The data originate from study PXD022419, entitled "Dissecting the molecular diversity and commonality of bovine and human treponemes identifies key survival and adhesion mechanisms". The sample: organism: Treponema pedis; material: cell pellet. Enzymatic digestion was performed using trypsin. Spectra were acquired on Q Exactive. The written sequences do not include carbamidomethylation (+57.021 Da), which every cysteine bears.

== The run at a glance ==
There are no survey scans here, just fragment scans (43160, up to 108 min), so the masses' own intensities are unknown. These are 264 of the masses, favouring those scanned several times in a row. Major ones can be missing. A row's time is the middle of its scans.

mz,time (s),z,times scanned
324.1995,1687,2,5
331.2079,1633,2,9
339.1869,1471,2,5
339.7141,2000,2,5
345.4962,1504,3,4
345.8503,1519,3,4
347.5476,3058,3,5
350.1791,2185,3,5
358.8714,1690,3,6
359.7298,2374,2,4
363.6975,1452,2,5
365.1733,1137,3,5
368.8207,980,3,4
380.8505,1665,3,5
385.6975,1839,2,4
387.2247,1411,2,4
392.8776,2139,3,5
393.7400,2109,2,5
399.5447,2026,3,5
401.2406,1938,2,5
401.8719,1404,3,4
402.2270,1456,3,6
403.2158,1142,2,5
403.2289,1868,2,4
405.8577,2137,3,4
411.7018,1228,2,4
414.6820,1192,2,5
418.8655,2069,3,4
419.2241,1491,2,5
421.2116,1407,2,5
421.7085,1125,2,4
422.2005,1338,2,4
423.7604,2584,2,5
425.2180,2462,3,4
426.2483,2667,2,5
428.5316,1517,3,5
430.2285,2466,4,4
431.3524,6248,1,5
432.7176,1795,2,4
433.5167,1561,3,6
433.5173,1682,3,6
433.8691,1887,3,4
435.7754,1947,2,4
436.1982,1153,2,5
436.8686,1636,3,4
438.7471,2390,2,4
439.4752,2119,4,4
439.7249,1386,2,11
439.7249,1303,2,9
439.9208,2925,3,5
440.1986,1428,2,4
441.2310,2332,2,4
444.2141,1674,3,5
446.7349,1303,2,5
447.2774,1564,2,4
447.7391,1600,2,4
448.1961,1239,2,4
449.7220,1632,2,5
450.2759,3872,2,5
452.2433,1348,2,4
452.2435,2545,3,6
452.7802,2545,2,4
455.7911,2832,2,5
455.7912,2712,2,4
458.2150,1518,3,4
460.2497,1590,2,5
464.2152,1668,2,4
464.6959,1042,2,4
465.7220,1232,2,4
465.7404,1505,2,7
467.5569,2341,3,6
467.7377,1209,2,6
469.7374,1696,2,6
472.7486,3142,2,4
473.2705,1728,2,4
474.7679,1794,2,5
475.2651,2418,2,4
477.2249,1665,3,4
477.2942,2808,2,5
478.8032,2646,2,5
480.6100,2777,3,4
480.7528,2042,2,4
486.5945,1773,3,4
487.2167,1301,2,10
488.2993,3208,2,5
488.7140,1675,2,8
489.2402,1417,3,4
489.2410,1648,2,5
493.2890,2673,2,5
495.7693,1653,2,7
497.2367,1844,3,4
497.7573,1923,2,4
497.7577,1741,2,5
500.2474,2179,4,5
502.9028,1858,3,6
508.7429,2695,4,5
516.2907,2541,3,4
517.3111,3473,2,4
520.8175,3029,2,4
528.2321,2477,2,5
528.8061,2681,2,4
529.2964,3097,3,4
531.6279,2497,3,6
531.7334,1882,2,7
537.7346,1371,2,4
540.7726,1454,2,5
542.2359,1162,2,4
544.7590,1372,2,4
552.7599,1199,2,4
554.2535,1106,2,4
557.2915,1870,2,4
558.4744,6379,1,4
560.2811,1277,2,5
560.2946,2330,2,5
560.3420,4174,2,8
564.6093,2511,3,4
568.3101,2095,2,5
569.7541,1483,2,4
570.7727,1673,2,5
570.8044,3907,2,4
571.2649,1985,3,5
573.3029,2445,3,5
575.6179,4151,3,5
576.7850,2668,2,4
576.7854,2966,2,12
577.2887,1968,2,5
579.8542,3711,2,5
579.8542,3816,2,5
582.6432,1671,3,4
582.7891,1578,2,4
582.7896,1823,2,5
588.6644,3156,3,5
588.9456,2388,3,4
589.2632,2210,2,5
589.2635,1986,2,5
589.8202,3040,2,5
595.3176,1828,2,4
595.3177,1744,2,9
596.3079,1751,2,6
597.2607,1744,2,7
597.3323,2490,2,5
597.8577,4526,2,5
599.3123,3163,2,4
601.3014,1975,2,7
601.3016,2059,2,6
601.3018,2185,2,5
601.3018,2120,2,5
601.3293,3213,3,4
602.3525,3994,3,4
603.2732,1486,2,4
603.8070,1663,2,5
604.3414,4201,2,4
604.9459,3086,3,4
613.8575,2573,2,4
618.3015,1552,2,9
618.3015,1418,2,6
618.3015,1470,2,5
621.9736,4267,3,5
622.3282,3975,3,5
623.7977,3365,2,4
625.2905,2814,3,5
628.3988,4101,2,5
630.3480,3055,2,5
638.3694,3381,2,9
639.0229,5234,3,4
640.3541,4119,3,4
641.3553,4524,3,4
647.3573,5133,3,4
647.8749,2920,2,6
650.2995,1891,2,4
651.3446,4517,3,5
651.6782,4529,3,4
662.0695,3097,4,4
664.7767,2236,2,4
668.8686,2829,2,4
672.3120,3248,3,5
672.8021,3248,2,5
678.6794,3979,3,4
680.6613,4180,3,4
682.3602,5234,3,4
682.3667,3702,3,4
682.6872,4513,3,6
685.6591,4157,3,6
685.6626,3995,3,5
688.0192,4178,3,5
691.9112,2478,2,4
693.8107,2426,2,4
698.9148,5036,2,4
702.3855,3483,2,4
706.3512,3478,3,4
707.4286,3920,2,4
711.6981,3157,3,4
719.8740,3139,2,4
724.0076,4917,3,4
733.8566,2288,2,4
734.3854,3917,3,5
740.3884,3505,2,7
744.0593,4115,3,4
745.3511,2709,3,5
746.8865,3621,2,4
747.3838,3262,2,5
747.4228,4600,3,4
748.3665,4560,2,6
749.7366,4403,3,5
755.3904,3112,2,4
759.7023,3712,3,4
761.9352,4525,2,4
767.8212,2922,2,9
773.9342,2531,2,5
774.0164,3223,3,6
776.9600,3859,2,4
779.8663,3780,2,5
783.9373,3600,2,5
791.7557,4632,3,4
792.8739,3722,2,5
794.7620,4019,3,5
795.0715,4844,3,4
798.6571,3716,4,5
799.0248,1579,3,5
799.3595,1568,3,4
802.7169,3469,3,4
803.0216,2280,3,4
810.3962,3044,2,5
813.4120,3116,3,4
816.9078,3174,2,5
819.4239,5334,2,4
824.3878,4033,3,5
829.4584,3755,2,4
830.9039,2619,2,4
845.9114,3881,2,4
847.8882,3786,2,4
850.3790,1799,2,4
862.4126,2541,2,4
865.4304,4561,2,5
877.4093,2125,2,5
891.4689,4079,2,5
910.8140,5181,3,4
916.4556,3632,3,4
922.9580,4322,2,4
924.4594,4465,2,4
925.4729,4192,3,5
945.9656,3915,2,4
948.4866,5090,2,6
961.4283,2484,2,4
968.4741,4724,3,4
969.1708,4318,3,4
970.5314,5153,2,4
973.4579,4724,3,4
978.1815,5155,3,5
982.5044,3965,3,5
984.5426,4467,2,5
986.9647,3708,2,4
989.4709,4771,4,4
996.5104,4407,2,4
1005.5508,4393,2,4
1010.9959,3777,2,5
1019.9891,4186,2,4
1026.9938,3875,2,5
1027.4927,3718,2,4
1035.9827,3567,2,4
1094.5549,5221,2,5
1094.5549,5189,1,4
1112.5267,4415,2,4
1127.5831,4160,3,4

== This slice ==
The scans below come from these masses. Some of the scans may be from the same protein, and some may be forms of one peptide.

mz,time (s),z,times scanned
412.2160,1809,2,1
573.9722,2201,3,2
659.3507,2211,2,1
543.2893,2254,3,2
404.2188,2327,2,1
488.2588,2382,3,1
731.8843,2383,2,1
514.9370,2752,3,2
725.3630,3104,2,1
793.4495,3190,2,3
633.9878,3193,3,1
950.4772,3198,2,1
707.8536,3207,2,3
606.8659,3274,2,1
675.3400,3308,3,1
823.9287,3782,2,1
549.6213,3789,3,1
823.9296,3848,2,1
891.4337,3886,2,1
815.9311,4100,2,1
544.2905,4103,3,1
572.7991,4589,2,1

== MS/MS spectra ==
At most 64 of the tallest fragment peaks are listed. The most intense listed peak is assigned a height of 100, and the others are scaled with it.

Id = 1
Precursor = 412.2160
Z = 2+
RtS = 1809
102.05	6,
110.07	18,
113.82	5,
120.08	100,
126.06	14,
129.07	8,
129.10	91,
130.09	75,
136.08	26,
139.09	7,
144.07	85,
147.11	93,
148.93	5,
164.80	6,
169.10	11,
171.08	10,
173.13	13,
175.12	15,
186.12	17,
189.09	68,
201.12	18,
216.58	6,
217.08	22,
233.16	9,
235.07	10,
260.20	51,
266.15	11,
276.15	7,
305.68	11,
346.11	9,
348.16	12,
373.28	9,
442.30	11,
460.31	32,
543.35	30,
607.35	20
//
Top candidate: DTM[Oxidation]SLLK, probability 0.99
Peaks accounted for:
m/z 129.10: y1-H2O
m/z 130.09: y1-NH3
m/z 147.11: y1
m/z 173.13: int SL-CO
m/z 189.09: a2
m/z 201.12: int SL
m/z 217.08: b2
m/z 235.07: int M[Oxidation]S
m/z 260.20: y2
m/z 346.11: b3-H2O
m/z 348.16: int M[Oxidation]SL
m/z 373.28: y3
m/z 442.30: y4-H2O
m/z 460.31: y4
m/z 543.35: y5-CH4SO
m/z 607.35: y5

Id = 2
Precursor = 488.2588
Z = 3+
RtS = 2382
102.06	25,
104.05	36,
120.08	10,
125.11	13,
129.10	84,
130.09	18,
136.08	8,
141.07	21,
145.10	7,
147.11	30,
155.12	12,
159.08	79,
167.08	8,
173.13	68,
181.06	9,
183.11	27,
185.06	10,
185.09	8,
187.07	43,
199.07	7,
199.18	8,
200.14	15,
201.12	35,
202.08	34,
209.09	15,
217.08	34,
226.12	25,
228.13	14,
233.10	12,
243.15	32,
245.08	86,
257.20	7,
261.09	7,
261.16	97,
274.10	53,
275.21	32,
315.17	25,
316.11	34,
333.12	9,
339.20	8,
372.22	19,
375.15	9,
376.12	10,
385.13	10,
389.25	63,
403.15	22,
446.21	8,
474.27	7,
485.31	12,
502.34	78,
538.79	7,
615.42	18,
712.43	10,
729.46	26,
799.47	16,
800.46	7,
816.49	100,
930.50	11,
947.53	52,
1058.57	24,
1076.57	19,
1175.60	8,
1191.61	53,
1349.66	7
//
Top candidate: LSADEMSNILNKK, probability 0.99
Peaks accounted for:
m/z 102.06: imm. E
m/z 104.05: imm. M
m/z 129.10: y1-H2O
m/z 130.09: y1-NH3
m/z 141.07: int SA-H2O
m/z 147.11: y1
m/z 159.08: int SA
m/z 173.13: a2
m/z 183.11: b2-H2O
m/z 187.07: int AD
m/z 200.14: int NI-CO
m/z 201.12: b2
m/z 202.08: int SN
m/z 217.08: int DE-CO
m/z 228.13: int NI
m/z 233.10: int EM-CO
m/z 243.15: int NK
m/z 245.08: int DE
m/z 257.20: y2-H2O
m/z 261.09: int EM
m/z 274.10: int SAD
m/z 275.21: y2
m/z 315.17: int SNI
m/z 316.11: int ADE
m/z 333.12: int MSN
m/z 372.22: y3-NH3
m/z 376.12: int DEM
m/z 389.25: y3
m/z 403.15: int SADE
m/z 446.21: int MSNI
m/z 474.27: y8++
m/z 485.31: y4-NH3
m/z 502.34: y4
m/z 538.79: y9++
m/z 615.42: y5
m/z 712.43: y6-NH3
m/z 729.46: y6
m/z 799.47: y7-NH3
m/z 816.49: y7
m/z 930.50: y8-NH3
m/z 947.53: y8
m/z 1058.57: y9-H2O
m/z 1076.57: y9
m/z 1191.61: y10
m/z 1349.66: y12

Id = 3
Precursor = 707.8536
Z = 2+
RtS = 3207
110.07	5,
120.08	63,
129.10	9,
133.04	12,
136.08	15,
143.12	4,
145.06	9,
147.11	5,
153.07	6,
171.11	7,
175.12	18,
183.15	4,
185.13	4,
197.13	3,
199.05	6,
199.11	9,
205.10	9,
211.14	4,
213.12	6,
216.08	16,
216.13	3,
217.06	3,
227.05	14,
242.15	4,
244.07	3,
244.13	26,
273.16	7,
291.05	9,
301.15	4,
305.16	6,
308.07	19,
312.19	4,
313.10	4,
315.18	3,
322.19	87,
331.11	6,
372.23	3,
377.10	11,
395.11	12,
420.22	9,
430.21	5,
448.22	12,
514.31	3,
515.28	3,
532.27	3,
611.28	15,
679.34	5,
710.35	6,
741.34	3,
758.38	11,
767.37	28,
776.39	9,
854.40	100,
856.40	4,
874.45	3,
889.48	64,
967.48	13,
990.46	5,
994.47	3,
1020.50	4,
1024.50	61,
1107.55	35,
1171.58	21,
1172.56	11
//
Top candidate: SGVFGISGVSSDFR, probability 0.99
Peaks accounted for:
m/z 120.08: imm. F
m/z 143.12: int GI-CO
m/z 145.06: b2
m/z 171.11: int GI
m/z 175.12: y1
m/z 205.10: int FG
m/z 216.13: a3
m/z 244.13: b3
m/z 305.16: y2-NH3
m/z 322.19: y2
m/z 420.22: a5
m/z 430.21: b5-H2O
m/z 448.22: b5
m/z 611.28: y5
m/z 710.35: y6
m/z 767.37: y7
m/z 854.40: y8
m/z 967.48: y9
m/z 1024.50: y10
m/z 1171.58: y11
Probable second peptide in the scan: CM[Oxidation]SMPLFREDL/2 at m/z 707.81, with b2 308.07, b3 395.11, y4 532.27, y7 889.48, y9 1107.55

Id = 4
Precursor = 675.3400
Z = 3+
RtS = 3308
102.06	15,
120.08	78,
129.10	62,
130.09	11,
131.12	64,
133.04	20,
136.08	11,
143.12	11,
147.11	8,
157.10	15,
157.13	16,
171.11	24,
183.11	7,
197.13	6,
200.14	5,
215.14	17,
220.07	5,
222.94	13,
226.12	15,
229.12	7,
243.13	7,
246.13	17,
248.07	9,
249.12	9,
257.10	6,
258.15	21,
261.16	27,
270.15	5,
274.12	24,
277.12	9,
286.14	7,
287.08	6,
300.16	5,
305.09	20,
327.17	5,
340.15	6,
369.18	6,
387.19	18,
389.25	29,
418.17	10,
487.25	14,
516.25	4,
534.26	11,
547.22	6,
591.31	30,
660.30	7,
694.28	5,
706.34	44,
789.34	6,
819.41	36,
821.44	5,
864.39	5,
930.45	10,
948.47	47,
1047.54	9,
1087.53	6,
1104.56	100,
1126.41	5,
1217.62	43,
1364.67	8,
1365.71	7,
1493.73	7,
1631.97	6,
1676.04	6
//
Top candidate: ICSGLEFLGVEIDSDKNK, probability 0.99
Peaks accounted for:
m/z 102.06: imm. E
m/z 120.08: imm. F
m/z 129.10: y1-H2O
m/z 130.09: y1-NH3
m/z 133.04: imm. C(cam)
m/z 143.12: int GL-CO
m/z 147.11: y1
m/z 157.10: int GV
m/z 171.11: int GL
m/z 215.14: int LE-CO
m/z 220.07: int CS-CO
m/z 229.12: int VE
m/z 243.13: int LE
m/z 246.13: a2
m/z 248.07: int CS
m/z 249.12: int EF-CO
m/z 258.15: int SGL
m/z 261.16: y2
m/z 274.12: b2
m/z 277.12: int EF
m/z 286.14: int GVE
m/z 287.08: int CSG-H2O
m/z 300.16: int GLE
m/z 305.09: int CSG
m/z 387.19: int SGLE
m/z 389.25: y3
m/z 418.17: b4
m/z 487.25: y4-NH3
m/z 591.31: y5
m/z 660.30: b6
m/z 706.34: y6
m/z 819.41: y7
m/z 930.45: y8-H2O
m/z 948.47: y8
m/z 1047.54: y9
m/z 1087.53: y10-NH3
m/z 1104.56: y10
m/z 1217.62: y11
m/z 1493.73: y13

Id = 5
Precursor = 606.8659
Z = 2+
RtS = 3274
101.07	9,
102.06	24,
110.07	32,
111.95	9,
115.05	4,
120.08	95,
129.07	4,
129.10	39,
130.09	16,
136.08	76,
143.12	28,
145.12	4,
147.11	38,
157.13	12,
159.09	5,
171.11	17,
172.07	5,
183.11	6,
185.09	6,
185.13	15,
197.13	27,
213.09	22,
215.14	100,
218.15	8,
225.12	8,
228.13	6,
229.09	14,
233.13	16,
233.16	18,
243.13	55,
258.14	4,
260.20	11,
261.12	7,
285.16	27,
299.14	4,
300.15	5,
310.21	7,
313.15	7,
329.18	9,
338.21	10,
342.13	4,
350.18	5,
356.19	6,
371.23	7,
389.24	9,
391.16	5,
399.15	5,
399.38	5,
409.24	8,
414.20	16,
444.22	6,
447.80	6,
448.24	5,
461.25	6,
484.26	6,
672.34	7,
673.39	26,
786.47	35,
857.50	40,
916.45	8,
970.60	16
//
Top candidate: ELIAINGIEIK, probability 0.99
Peaks accounted for:
m/z 102.06: a1
m/z 129.10: y1-H2O
m/z 130.09: y1-NH3
m/z 147.11: y1
m/z 215.14: a2
m/z 225.12: b2-H2O
m/z 243.13: b2
m/z 260.20: y2
m/z 285.16: int ING
m/z 300.15: int GIE
m/z 338.21: b3-H2O
m/z 356.19: int AING
m/z 371.23: y3-H2O
m/z 389.24: y3
m/z 409.24: b4-H2O
m/z 414.20: int NGIE
m/z 673.39: y6
m/z 786.47: y7
m/z 857.50: y8
m/z 970.60: y9

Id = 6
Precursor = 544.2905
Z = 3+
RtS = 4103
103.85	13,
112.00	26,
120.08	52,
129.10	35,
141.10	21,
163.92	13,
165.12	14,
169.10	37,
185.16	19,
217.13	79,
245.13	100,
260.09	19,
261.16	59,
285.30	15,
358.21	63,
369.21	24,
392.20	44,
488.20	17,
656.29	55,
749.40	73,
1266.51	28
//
Top candidate: SGDLDPAILPFIMNK, probability 0.90
Peaks accounted for:
m/z 120.08: imm. F
m/z 129.10: y1-H2O
m/z 260.09: b3
m/z 261.16: y2
m/z 358.21: int LPF
m/z 392.20: y3
m/z 488.20: b5
m/z 656.29: b7
m/z 749.40: y6

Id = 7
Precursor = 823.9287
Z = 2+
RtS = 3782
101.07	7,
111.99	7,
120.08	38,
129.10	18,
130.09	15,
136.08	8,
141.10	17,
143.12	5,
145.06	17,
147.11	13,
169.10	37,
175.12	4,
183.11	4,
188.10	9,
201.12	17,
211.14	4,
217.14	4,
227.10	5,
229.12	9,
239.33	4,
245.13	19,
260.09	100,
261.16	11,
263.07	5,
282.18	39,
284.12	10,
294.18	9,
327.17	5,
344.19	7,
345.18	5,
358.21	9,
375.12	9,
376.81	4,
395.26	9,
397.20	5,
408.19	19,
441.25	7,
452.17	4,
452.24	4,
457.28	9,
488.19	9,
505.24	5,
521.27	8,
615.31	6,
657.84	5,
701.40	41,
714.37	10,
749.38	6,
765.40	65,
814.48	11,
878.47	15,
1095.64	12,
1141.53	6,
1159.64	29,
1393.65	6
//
Against scan 6, this peptide measures about 15.99 Da heavier. Shared peaks include scan 6's b3, b5 and y2. Shifted by that mass: that scan's y3 to 408.19, y6 to 765.40.
Top candidate: SGDLDPAILPFIM[Oxidation]NK, probability 0.99
Peaks accounted for:
m/z 120.08: imm. F
m/z 129.10: y1-H2O
m/z 130.09: y1-NH3
m/z 141.10: int PA-CO
m/z 145.06: b2
m/z 147.11: y1
m/z 169.10: int PA
m/z 201.12: int DL-CO
m/z 211.14: int LP
m/z 217.14: int PF-CO
m/z 229.12: int DL
m/z 245.13: int PF
m/z 260.09: b3
m/z 261.16: y2
m/z 282.18: int PAI
m/z 284.12: int DPA
m/z 344.19: y3-CH4SO
m/z 358.21: int LPF
m/z 395.26: int PAIL
m/z 408.19: y3
m/z 457.28: y4-CH4SO
m/z 488.19: b5
m/z 505.24: int PFIM[Oxidation]
m/z 521.27: y4
m/z 765.40: y6
m/z 814.48: y7-CH4SO
m/z 878.47: y7
m/z 1159.64: y10

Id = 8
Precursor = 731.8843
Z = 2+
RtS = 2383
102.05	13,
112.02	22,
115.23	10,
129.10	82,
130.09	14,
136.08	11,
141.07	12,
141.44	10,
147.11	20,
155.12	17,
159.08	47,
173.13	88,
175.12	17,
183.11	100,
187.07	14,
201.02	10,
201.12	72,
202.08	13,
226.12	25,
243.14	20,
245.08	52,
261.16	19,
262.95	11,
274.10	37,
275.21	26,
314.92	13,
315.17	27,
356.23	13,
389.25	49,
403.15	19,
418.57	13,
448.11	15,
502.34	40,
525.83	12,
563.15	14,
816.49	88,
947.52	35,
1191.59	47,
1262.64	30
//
Same neutral mass as scan 2, in a different charge state and at about the same time. The peaks in common include scan 2's b2, y1, y2, y3, y4, y7, y8 and y10.
Top candidate: LSADEMSNILNKK, probability 0.99
Peaks accounted for:
m/z 102.05: imm. E
m/z 129.10: y1-H2O
m/z 130.09: y1-NH3
m/z 141.07: int SA-H2O
m/z 147.11: y1
m/z 159.08: int SA
m/z 173.13: a2
m/z 183.11: b2-H2O
m/z 187.07: int AD
m/z 201.12: b2
m/z 202.08: int SN
m/z 243.14: int NK
m/z 245.08: int DE
m/z 274.10: int SAD
m/z 275.21: y2
m/z 315.17: int SNI
m/z 389.25: y3
m/z 403.15: int SADE
m/z 502.34: y4
m/z 816.49: y7
m/z 947.52: y8
m/z 1191.59: y10
m/z 1262.64: y11

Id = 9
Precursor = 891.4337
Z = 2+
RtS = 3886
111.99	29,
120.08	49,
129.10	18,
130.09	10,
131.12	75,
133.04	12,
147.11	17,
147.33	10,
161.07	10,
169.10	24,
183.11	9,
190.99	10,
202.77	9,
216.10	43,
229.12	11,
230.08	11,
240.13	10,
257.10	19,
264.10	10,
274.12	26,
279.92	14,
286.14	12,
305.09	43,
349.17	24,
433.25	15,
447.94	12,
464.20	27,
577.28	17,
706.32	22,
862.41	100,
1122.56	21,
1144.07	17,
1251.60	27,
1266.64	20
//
Relative to scan 4, the neutral mass is about 242.15 Da lighter. The peaks in common include that scan's b2 and y1. Shifted by that mass: scan 4's y6 to 464.20 (y4 here), y7 to 577.28 (y5 here), y8 to 706.32 (y6 here), y10 to 862.41 (y8 here), y13 to 1251.60 (y11 here).
Top candidate: ICSGLEFLGVEIDSDK, probability 0.99
Peaks accounted for:
m/z 120.08: imm. F
m/z 129.10: y1-H2O
m/z 130.09: y1-NH3
m/z 133.04: imm. C(cam)
m/z 147.11: y1
m/z 229.12: int VE
m/z 274.12: b2
m/z 286.14: int GVE
m/z 305.09: int CSG
m/z 349.17: y3
m/z 464.20: y4
m/z 577.28: y5
m/z 706.32: y6
m/z 862.41: y8
m/z 1122.56: y10
m/z 1251.60: y11

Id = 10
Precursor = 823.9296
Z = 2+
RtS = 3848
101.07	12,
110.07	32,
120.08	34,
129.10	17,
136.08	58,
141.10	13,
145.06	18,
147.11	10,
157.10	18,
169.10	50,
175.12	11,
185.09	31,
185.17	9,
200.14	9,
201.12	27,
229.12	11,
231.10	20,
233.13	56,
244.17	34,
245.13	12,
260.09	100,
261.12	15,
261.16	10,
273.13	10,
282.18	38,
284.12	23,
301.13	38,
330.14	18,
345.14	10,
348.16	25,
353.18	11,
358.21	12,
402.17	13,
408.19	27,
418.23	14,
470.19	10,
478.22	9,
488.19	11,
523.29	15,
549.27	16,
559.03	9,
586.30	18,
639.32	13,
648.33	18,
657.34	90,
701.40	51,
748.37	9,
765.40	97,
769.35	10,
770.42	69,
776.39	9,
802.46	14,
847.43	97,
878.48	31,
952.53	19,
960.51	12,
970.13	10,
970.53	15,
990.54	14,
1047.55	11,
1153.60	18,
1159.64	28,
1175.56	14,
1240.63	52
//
The same precursor as scan 7. The peaks in common include scan 7's b3, b5, y1, y2, y3, y6, y7 and y10.
Top candidate: SGDLDPAILPFIM[Oxidation]NK, probability 0.99
Peaks accounted for:
m/z 120.08: imm. F
m/z 129.10: y1-H2O
m/z 145.06: b2
m/z 147.11: y1
m/z 260.09: b3
m/z 261.16: y2
m/z 282.18: int PAI
m/z 284.12: int DPA
m/z 358.21: int LPF
m/z 408.19: y3
m/z 470.19: b5-H2O
m/z 488.19: b5
m/z 523.29: y9-NH3++
m/z 701.40: y6-CH4SO
m/z 748.37: y6-NH3
m/z 765.40: y6
m/z 878.48: y7
m/z 1159.64: y10
Probable second peptide in the scan: TENLEFGTGAVAAM[Oxidation]TLAQVASESR/3 at m/z 823.74, with y1 175.12, b2 231.10, b3 345.14, y4 478.22, y5 549.27, y6 648.33, y7 776.39, y8 847.43, y9 960.51

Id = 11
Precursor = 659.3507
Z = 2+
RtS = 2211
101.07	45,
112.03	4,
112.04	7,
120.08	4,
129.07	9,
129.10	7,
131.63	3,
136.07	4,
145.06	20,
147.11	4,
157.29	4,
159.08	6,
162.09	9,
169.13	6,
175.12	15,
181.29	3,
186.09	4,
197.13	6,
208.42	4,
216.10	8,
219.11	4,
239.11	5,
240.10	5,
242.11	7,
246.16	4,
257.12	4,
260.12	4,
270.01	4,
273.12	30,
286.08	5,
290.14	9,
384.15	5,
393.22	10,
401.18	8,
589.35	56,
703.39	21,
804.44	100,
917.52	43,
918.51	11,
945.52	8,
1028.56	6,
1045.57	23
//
Top candidate: SGQQITNPVFAR, probability 0.99
Peaks accounted for:
m/z 101.07: imm. Q
m/z 120.08: imm. F
m/z 145.06: b2
m/z 169.13: int PV-CO
m/z 175.12: y1
m/z 186.09: int GQ
m/z 197.13: int PV
m/z 216.10: int TN
m/z 219.11: int FA
m/z 246.16: y2
m/z 257.12: int QQ
m/z 273.12: b3
m/z 384.15: b4-NH3
m/z 393.22: y3
m/z 401.18: b4
m/z 589.35: y5
m/z 703.39: y6
m/z 804.44: y7
m/z 917.52: y8
m/z 1028.56: y9-NH3
m/z 1045.57: y9

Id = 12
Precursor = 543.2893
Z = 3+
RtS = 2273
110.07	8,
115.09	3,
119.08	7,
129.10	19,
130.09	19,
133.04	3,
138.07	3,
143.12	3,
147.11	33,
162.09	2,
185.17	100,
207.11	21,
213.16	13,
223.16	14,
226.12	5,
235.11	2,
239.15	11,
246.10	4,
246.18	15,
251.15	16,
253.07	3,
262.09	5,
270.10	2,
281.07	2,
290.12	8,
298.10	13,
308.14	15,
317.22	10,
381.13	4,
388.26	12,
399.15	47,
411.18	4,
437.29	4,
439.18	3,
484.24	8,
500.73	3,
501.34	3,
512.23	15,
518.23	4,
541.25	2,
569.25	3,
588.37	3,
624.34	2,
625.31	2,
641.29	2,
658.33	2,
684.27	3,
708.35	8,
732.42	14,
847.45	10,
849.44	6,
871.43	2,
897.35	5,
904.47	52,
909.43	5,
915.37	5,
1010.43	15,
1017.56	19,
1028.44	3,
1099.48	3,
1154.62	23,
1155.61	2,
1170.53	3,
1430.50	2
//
Top candidate: VITCHLGN[Deamidated]GSSLAAVK, probability 0.99
Peaks accounted for:
m/z 129.10: y1-H2O
m/z 130.09: y1-NH3
m/z 133.04: imm. C(cam)
m/z 147.11: y1
m/z 185.17: a2
m/z 213.16: b2
m/z 223.16: int HL-CO
m/z 246.18: y2
m/z 251.15: int HL
m/z 262.09: int TC
m/z 270.10: int CH-CO
m/z 298.10: int CH
m/z 317.22: y3
m/z 381.13: int TCH-H2O
m/z 388.26: y4
m/z 399.15: int TCH
m/z 411.18: int CHL
m/z 501.34: y5
m/z 512.23: b10-NH3++
m/z 588.37: y6
m/z 708.35: y14++
m/z 732.42: y8
m/z 847.45: y9
m/z 904.47: y10
m/z 1017.56: y11
m/z 1154.62: y12

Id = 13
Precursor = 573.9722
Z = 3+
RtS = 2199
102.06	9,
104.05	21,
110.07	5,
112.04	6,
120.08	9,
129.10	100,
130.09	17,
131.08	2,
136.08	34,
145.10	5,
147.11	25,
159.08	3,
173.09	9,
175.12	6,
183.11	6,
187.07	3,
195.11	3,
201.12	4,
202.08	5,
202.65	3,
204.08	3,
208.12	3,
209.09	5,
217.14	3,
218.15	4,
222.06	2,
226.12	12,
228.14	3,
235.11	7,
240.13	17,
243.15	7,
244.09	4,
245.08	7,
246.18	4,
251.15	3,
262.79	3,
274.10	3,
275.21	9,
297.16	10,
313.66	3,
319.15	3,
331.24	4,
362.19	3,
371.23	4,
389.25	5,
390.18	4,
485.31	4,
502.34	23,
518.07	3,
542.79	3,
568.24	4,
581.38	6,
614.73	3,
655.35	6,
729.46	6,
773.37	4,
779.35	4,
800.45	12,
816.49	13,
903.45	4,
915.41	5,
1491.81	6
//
Compared with scan 2, the neutral mass is about 257.14 Da heavier. Recurring here: scan 2's y1, y2, y3, y4, y6 and y7.
Top candidate: EKLSADEMSNILNKK, probability 0.99
Peaks accounted for:
m/z 102.06: a1
m/z 104.05: imm. M
m/z 129.10: y1-H2O
m/z 130.09: y1-NH3
m/z 147.11: y1
m/z 240.13: b2-H2O
m/z 274.10: int SAD
m/z 275.21: y2
m/z 371.23: b3
m/z 389.25: y3
m/z 485.31: y4-NH3
m/z 502.34: y4
m/z 729.46: y6
m/z 773.37: b7
m/z 816.49: y7

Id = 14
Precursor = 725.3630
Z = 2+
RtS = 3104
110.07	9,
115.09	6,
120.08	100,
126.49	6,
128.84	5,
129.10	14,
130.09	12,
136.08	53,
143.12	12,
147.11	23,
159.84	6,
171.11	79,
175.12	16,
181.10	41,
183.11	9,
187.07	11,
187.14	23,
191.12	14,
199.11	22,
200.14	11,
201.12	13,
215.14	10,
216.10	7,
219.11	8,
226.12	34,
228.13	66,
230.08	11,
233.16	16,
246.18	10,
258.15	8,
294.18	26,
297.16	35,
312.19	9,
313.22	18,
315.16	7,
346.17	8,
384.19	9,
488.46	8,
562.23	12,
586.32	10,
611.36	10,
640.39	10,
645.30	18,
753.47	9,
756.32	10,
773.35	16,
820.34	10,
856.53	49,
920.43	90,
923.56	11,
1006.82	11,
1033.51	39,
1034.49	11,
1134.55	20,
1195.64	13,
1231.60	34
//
Top candidate: FAPTLFQSGYYR, probability 0.99
Peaks accounted for:
m/z 120.08: imm. F
m/z 136.08: imm. Y
m/z 175.12: y1
m/z 191.12: a2
m/z 219.11: b2
m/z 294.18: int PTL-H2O
m/z 312.19: int PTL
m/z 645.30: y5
m/z 756.32: y6-NH3
m/z 773.35: y6
m/z 920.43: y7
m/z 1033.51: y8
m/z 1134.55: y9
m/z 1231.60: y10

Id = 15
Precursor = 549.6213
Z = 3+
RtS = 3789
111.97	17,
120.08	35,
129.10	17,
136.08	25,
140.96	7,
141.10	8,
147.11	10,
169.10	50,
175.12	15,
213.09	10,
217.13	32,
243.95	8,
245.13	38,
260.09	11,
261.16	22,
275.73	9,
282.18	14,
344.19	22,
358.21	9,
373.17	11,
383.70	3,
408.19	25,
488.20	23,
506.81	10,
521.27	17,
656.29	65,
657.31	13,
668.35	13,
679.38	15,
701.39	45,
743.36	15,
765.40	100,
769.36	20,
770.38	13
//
The same neutral mass as scan 7, at another charge and at about the same time. Recurring here: that scan's b3, b5, y1, y2, y3, y4 and y6.
Top candidate: SGDLDPAILPFIM[Oxidation]NK, probability 0.99
Peaks accounted for:
m/z 120.08: imm. F
m/z 129.10: y1-H2O
m/z 141.10: int PA-CO
m/z 147.11: y1
m/z 169.10: int PA
m/z 213.09: int DP
m/z 217.13: int PF-CO
m/z 245.13: int PF
m/z 260.09: b3
m/z 261.16: y2
m/z 282.18: int PAI
m/z 344.19: y3-CH4SO
m/z 358.21: int LPF
m/z 373.17: b4
m/z 408.19: y3
m/z 488.20: b5
m/z 521.27: y4
m/z 656.29: b7
m/z 668.35: y5
m/z 701.39: y6-CH4SO
m/z 765.40: y6
m/z 769.36: b8

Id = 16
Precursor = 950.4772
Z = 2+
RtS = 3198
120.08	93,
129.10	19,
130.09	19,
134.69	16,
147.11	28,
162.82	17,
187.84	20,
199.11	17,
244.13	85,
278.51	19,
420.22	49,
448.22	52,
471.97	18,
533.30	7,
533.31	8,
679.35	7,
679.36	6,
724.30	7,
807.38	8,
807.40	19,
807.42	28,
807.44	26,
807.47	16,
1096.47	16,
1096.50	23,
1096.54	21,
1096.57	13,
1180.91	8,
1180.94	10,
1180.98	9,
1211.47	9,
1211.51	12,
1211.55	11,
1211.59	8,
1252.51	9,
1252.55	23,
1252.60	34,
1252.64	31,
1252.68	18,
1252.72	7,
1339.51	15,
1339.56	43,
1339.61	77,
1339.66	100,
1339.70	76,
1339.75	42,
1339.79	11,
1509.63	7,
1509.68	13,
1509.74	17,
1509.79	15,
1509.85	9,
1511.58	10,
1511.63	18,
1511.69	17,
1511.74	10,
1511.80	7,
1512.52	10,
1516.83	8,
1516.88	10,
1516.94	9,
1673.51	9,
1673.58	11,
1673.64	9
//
Against scan 3, this peptide measures about 485.25 Da heavier. The peaks in common include scan 3's b3 and b5. Moved by the same mass: that scan's y2 to 807.44 (y6 here), y5 to 1096.54 (y9 here), y7 to 1252.60 (y11 here), y8 to 1339.66 (y12 here), y10 to 1509.74 (y14 here).
Top candidate: SGVFGISGVSSDFRDIEK, probability 0.99
Peaks accounted for:
m/z 120.08: imm. F
m/z 129.10: y1-H2O
m/z 130.09: y1-NH3
m/z 147.11: y1
m/z 244.13: b3
m/z 420.22: a5
m/z 448.22: b5
m/z 807.44: y6
m/z 1096.54: y9
m/z 1252.60: y11
m/z 1339.66: y12
m/z 1509.74: y14
m/z 1511.69: b15

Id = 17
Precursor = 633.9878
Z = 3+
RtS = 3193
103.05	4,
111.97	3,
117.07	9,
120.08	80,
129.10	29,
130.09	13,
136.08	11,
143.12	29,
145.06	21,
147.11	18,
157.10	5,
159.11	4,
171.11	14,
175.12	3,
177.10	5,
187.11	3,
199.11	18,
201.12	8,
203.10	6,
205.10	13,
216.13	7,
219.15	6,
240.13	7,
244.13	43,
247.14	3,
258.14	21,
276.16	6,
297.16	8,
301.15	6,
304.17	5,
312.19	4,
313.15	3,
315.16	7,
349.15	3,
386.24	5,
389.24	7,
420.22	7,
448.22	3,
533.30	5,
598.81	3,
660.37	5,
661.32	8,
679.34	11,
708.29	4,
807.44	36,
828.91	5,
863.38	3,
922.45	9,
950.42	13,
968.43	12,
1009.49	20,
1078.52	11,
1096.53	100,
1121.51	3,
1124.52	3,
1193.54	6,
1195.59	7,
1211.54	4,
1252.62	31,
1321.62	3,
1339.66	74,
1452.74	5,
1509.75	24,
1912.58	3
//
Same neutral mass as scan 16, at another charge and at about the same time. Recurring here: scan 16's b3, b5, y1, y6, y9, y11, y12 and y14.
Top candidate: SGVFGISGVSSDFRDIEK, probability 0.99
Peaks accounted for:
m/z 117.07: a2
m/z 120.08: imm. F
m/z 129.10: y1-H2O
m/z 130.09: y1-NH3
m/z 143.12: int GI-CO
m/z 145.06: b2
m/z 147.11: y1
m/z 157.10: int GV
m/z 159.11: int VS-CO
m/z 171.11: int GI
m/z 177.10: int FG-CO
m/z 187.11: int VS
m/z 201.12: int IS
m/z 205.10: int FG
m/z 216.13: a3
m/z 219.15: int VF-CO
m/z 244.13: b3
m/z 247.14: int VF
m/z 258.14: y2-H2O
m/z 276.16: y2
m/z 304.17: int GVF
m/z 315.16: int GISG
m/z 389.24: y3
m/z 420.22: a5
m/z 448.22: b5
m/z 660.37: y5
m/z 661.32: y12-H2O++
m/z 807.44: y6
m/z 828.91: y15++
m/z 922.45: y7
m/z 1009.49: y8
m/z 1078.52: y9-H2O
m/z 1096.53: y9
m/z 1195.59: y10
m/z 1252.62: y11
m/z 1321.62: y12-H2O
m/z 1339.66: y12
m/z 1452.74: y13
m/z 1509.75: y14

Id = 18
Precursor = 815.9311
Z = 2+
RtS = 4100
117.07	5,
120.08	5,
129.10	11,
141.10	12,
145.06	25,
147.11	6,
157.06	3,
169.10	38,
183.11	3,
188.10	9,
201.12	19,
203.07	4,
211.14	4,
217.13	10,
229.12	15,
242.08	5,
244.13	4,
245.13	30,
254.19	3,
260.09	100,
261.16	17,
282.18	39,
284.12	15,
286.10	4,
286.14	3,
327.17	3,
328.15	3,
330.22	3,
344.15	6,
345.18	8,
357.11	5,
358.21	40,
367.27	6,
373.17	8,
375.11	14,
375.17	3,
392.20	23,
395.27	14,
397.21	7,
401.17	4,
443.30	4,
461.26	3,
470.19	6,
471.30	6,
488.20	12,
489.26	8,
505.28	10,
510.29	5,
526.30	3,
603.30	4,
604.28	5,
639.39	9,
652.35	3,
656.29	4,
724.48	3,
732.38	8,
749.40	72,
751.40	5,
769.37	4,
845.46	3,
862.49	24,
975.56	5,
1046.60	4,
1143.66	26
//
Same neutral mass as scan 6, at another charge and at about the same time. Recurring here: that scan's b3, b5, b7, y2, y3 and y6.
Top candidate: SGDLDPAILPFIMNK, probability 0.99
Peaks accounted for:
m/z 117.07: a2
m/z 120.08: imm. F
m/z 129.10: y1-H2O
m/z 141.10: int PA-CO
m/z 145.06: b2
m/z 147.11: y1
m/z 169.10: int PA
m/z 201.12: int DL-CO
m/z 211.14: int LP
m/z 217.13: int PF-CO
m/z 229.12: int DL
m/z 242.08: b3-H2O
m/z 244.13: y2-NH3
m/z 245.13: int PF
m/z 260.09: b3
m/z 261.16: y2
m/z 282.18: int PAI
m/z 284.12: int DPA
m/z 286.14: int GDL
m/z 344.15: int DLD
m/z 345.18: a4
m/z 358.21: int LPF
m/z 373.17: b4
m/z 375.17: y3-NH3
m/z 392.20: y3
m/z 395.27: int PAIL
m/z 397.21: int LDPA
m/z 401.17: int GDLD
m/z 470.19: b5-H2O
m/z 471.30: int ILPF
m/z 488.20: b5
m/z 489.26: int PFIM
m/z 505.28: y4
m/z 603.30: int PFIMN
m/z 639.39: int PAILPF
m/z 652.35: y5
m/z 656.29: b7
m/z 732.38: y6-NH3
m/z 749.40: y6
m/z 769.37: b8
m/z 845.46: y7-NH3
m/z 862.49: y7
m/z 1046.60: y9
m/z 1143.66: y10

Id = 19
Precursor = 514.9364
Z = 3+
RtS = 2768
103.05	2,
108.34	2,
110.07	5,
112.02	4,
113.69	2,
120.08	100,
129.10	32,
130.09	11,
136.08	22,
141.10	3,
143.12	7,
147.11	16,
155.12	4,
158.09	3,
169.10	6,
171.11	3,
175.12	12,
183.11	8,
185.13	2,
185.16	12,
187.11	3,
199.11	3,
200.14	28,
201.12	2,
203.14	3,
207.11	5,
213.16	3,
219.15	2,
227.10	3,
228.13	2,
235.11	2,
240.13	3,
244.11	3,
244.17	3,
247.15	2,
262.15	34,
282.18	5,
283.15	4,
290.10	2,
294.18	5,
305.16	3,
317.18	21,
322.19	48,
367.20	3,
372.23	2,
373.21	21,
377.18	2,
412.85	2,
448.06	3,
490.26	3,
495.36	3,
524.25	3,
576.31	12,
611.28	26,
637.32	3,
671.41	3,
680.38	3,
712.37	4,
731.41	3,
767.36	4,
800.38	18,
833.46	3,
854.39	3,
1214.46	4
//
Relative to scan 3, the neutral mass is about 128.09 Da heavier. The peaks in common include scan 3's y1, y2, y5, y7 and y8. Moved by the same mass: that scan's b3 to 372.23 (b4 here), b5 to 576.31 (b6 here).
Top candidate: KSGVFGISGVSSDFR, probability 0.99
Peaks accounted for:
m/z 120.08: imm. F
m/z 158.09: y1-NH3
m/z 175.12: y1
m/z 199.11: b2-NH3
m/z 290.10: int SSD
m/z 305.16: y2-NH3
m/z 322.19: y2
m/z 372.23: b4
m/z 524.25: y4
m/z 576.31: b6
m/z 611.28: y5
m/z 767.36: y7
m/z 833.46: b9
m/z 854.39: y8

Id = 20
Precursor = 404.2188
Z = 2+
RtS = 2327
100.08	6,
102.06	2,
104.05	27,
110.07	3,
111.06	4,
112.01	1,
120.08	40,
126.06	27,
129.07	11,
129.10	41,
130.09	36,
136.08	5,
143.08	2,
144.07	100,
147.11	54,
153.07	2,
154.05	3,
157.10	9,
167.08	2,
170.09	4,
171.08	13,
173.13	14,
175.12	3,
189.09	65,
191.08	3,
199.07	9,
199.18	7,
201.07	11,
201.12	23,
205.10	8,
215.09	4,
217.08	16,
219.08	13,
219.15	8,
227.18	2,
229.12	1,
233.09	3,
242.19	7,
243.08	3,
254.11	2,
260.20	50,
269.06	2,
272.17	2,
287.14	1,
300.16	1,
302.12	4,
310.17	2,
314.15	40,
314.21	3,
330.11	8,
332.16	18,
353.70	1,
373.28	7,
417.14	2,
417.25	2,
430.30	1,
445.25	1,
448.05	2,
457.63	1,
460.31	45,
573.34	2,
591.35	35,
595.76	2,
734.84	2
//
Relative to scan 1, this peptide measures about 15.99 Da lighter. Recurring here: scan 1's b2, y1, y2, y3 and y4. Shifted by that mass: that scan's y5 to 591.35.
Top candidate: DTMSLLK, probability 0.99
Peaks accounted for:
m/z 104.05: imm. M
m/z 129.10: y1-H2O
m/z 130.09: y1-NH3
m/z 147.11: y1
m/z 173.13: int SL-CO
m/z 189.09: a2
m/z 191.08: int MS-CO
m/z 199.07: b2-H2O
m/z 199.18: int LL-CO
m/z 201.07: int MS-H2O
m/z 201.12: int SL
m/z 205.10: int TM-CO
m/z 215.09: int TM-H2O
m/z 217.08: b2
m/z 219.08: int MS
m/z 227.18: int LL
m/z 233.09: int TM
m/z 242.19: y2-H2O
m/z 260.20: y2
m/z 314.15: int MSL-H2O
m/z 314.21: int SLL
m/z 330.11: b3-H2O
m/z 332.16: int MSL
m/z 373.28: y3
m/z 417.14: b4-H2O
m/z 445.25: int MSLL
m/z 460.31: y4
m/z 573.34: y5-H2O
m/z 591.35: y5

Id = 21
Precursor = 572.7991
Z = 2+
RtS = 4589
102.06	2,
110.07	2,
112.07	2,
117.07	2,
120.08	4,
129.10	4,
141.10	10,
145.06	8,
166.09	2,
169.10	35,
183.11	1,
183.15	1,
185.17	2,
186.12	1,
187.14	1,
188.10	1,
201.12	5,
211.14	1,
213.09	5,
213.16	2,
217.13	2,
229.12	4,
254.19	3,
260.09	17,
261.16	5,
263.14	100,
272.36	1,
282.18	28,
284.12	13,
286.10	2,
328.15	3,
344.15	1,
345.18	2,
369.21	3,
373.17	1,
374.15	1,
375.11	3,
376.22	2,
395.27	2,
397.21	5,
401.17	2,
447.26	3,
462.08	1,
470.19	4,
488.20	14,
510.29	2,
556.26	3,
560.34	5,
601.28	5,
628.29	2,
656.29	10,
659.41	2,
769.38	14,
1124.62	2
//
Compared with scan 18, this peptide measures about 486.26 Da lighter. Shared peaks include scan 18's b2, b3, b4, b5, b7 and b8. Shifted by that mass: scan 18's y5 to 166.09 (y1 here), y6 to 263.14 (y2 here), y7 to 376.22 (y3 here), y9 to 560.34 (y5 here).
Top candidate: SGDLDPAILPF, probability 0.99
Peaks accounted for:
m/z 117.07: a2
m/z 120.08: imm. F
m/z 141.10: int PA-CO
m/z 145.06: b2
m/z 166.09: y1
m/z 169.10: int PA
m/z 183.15: int LP-CO
m/z 201.12: int DL-CO
m/z 211.14: int LP
m/z 213.09: int DP
m/z 229.12: int DL
m/z 260.09: b3
m/z 263.14: y2
m/z 282.18: int PAI
m/z 284.12: int DPA
m/z 344.15: int DLD
m/z 345.18: a4
m/z 373.17: b4
m/z 376.22: y3
m/z 395.27: int PAIL
m/z 397.21: int LDPA
m/z 401.17: int GDLD
m/z 470.19: b5-H2O
m/z 488.20: b5
m/z 560.34: y5
m/z 628.29: a7
m/z 656.29: b7
m/z 769.38: b8

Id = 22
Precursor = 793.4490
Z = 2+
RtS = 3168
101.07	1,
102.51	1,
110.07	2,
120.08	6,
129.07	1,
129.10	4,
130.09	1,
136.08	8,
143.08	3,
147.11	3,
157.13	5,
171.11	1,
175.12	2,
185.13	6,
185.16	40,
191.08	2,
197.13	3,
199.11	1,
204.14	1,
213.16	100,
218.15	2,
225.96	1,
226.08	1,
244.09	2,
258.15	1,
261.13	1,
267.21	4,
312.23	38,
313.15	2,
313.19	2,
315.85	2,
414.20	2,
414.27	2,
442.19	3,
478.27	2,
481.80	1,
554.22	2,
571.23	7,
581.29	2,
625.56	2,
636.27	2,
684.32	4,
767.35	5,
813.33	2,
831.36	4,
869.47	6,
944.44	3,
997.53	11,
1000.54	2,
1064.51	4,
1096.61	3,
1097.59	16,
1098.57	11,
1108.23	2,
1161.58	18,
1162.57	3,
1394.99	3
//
Top candidate: VLVIPTNEELM[Oxidation]IAK, probability 0.99
Peaks accounted for:
m/z 129.10: y1-H2O
m/z 130.09: y1-NH3
m/z 147.11: y1
m/z 157.13: int IA-CO
m/z 171.11: int PT-CO
m/z 185.13: int IA
m/z 185.16: a2
m/z 199.11: int PT
m/z 213.16: b2
m/z 218.15: y2
m/z 226.08: int NE-H2O
m/z 244.09: int NE
m/z 261.13: int LM[Oxidation]
m/z 312.23: b3
m/z 313.15: int PTN
m/z 414.27: y4-CH4SO
m/z 442.19: int PTNE
m/z 478.27: y4
m/z 571.23: int PTNEE
m/z 581.29: y10++
m/z 684.32: int PTNEEL
m/z 1000.54: y9-CH4SO
m/z 1097.59: y10-CH4SO
m/z 1161.58: y10

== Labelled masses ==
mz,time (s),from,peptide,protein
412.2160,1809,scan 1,DTM[Oxidation]SLLK,ackA
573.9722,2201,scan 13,EKLSADEMSNILNKK,ackA
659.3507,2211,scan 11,SGQQITNPVFAR,Peptidase family S41 (S6A871)
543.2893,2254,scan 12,VITCHLGN[Deamidated]GSSLAAVK,ackA
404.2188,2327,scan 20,DTMSLLK,ackA
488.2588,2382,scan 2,LSADEMSNILNKK,ackA
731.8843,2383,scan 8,LSADEMSNILNKK,ackA
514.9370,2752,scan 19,KSGVFGISGVSSDFR,ackA
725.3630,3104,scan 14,FAPTLFQSGYYR,Peptidase family S41 (S6A871)
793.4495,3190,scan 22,VLVIPTNEELM[Oxidation]IAK,ackA
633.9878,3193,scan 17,SGVFGISGVSSDFRDIEK,ackA
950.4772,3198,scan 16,SGVFGISGVSSDFRDIEK,ackA
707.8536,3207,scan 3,SGVFGISGVSSDFR,ackA
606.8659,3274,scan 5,ELIAINGIEIK,Peptidase family S41 (S6A871)
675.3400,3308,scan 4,ICSGLEFLGVEIDSDKNK,ackA
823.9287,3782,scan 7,SGDLDPAILPFIM[Oxidation]NK,ackA
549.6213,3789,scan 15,SGDLDPAILPFIM[Oxidation]NK,ackA
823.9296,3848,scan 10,SGDLDPAILPFIM[Oxidation]NK,ackA
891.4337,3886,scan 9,ICSGLEFLGVEIDSDK,ackA
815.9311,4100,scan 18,SGDLDPAILPFIMNK,ackA
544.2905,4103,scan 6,SGDLDPAILPFIMNK,ackA
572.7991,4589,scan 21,SGDLDPAILPF,ackA

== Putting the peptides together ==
- Scans 1, 2, 3, 4, 6, 7, 8, 9, 10, 12, 13, 15, 16, 17, 18, 19, 20, 21 and 22: 12 peptides of Acetate kinase (ackA, S5ZP21, Treponema pedis). These scans cover residues 204-219, 242-289, 343-360 and 377-397 of its 397 residues.
- Scans 5, 11 and 14: 3 peptides of Peptidase family S41 (TPE_0823, S6A871, Treponema pedis). These scans cover residues 124-134 and 200-223 of its 394 residues.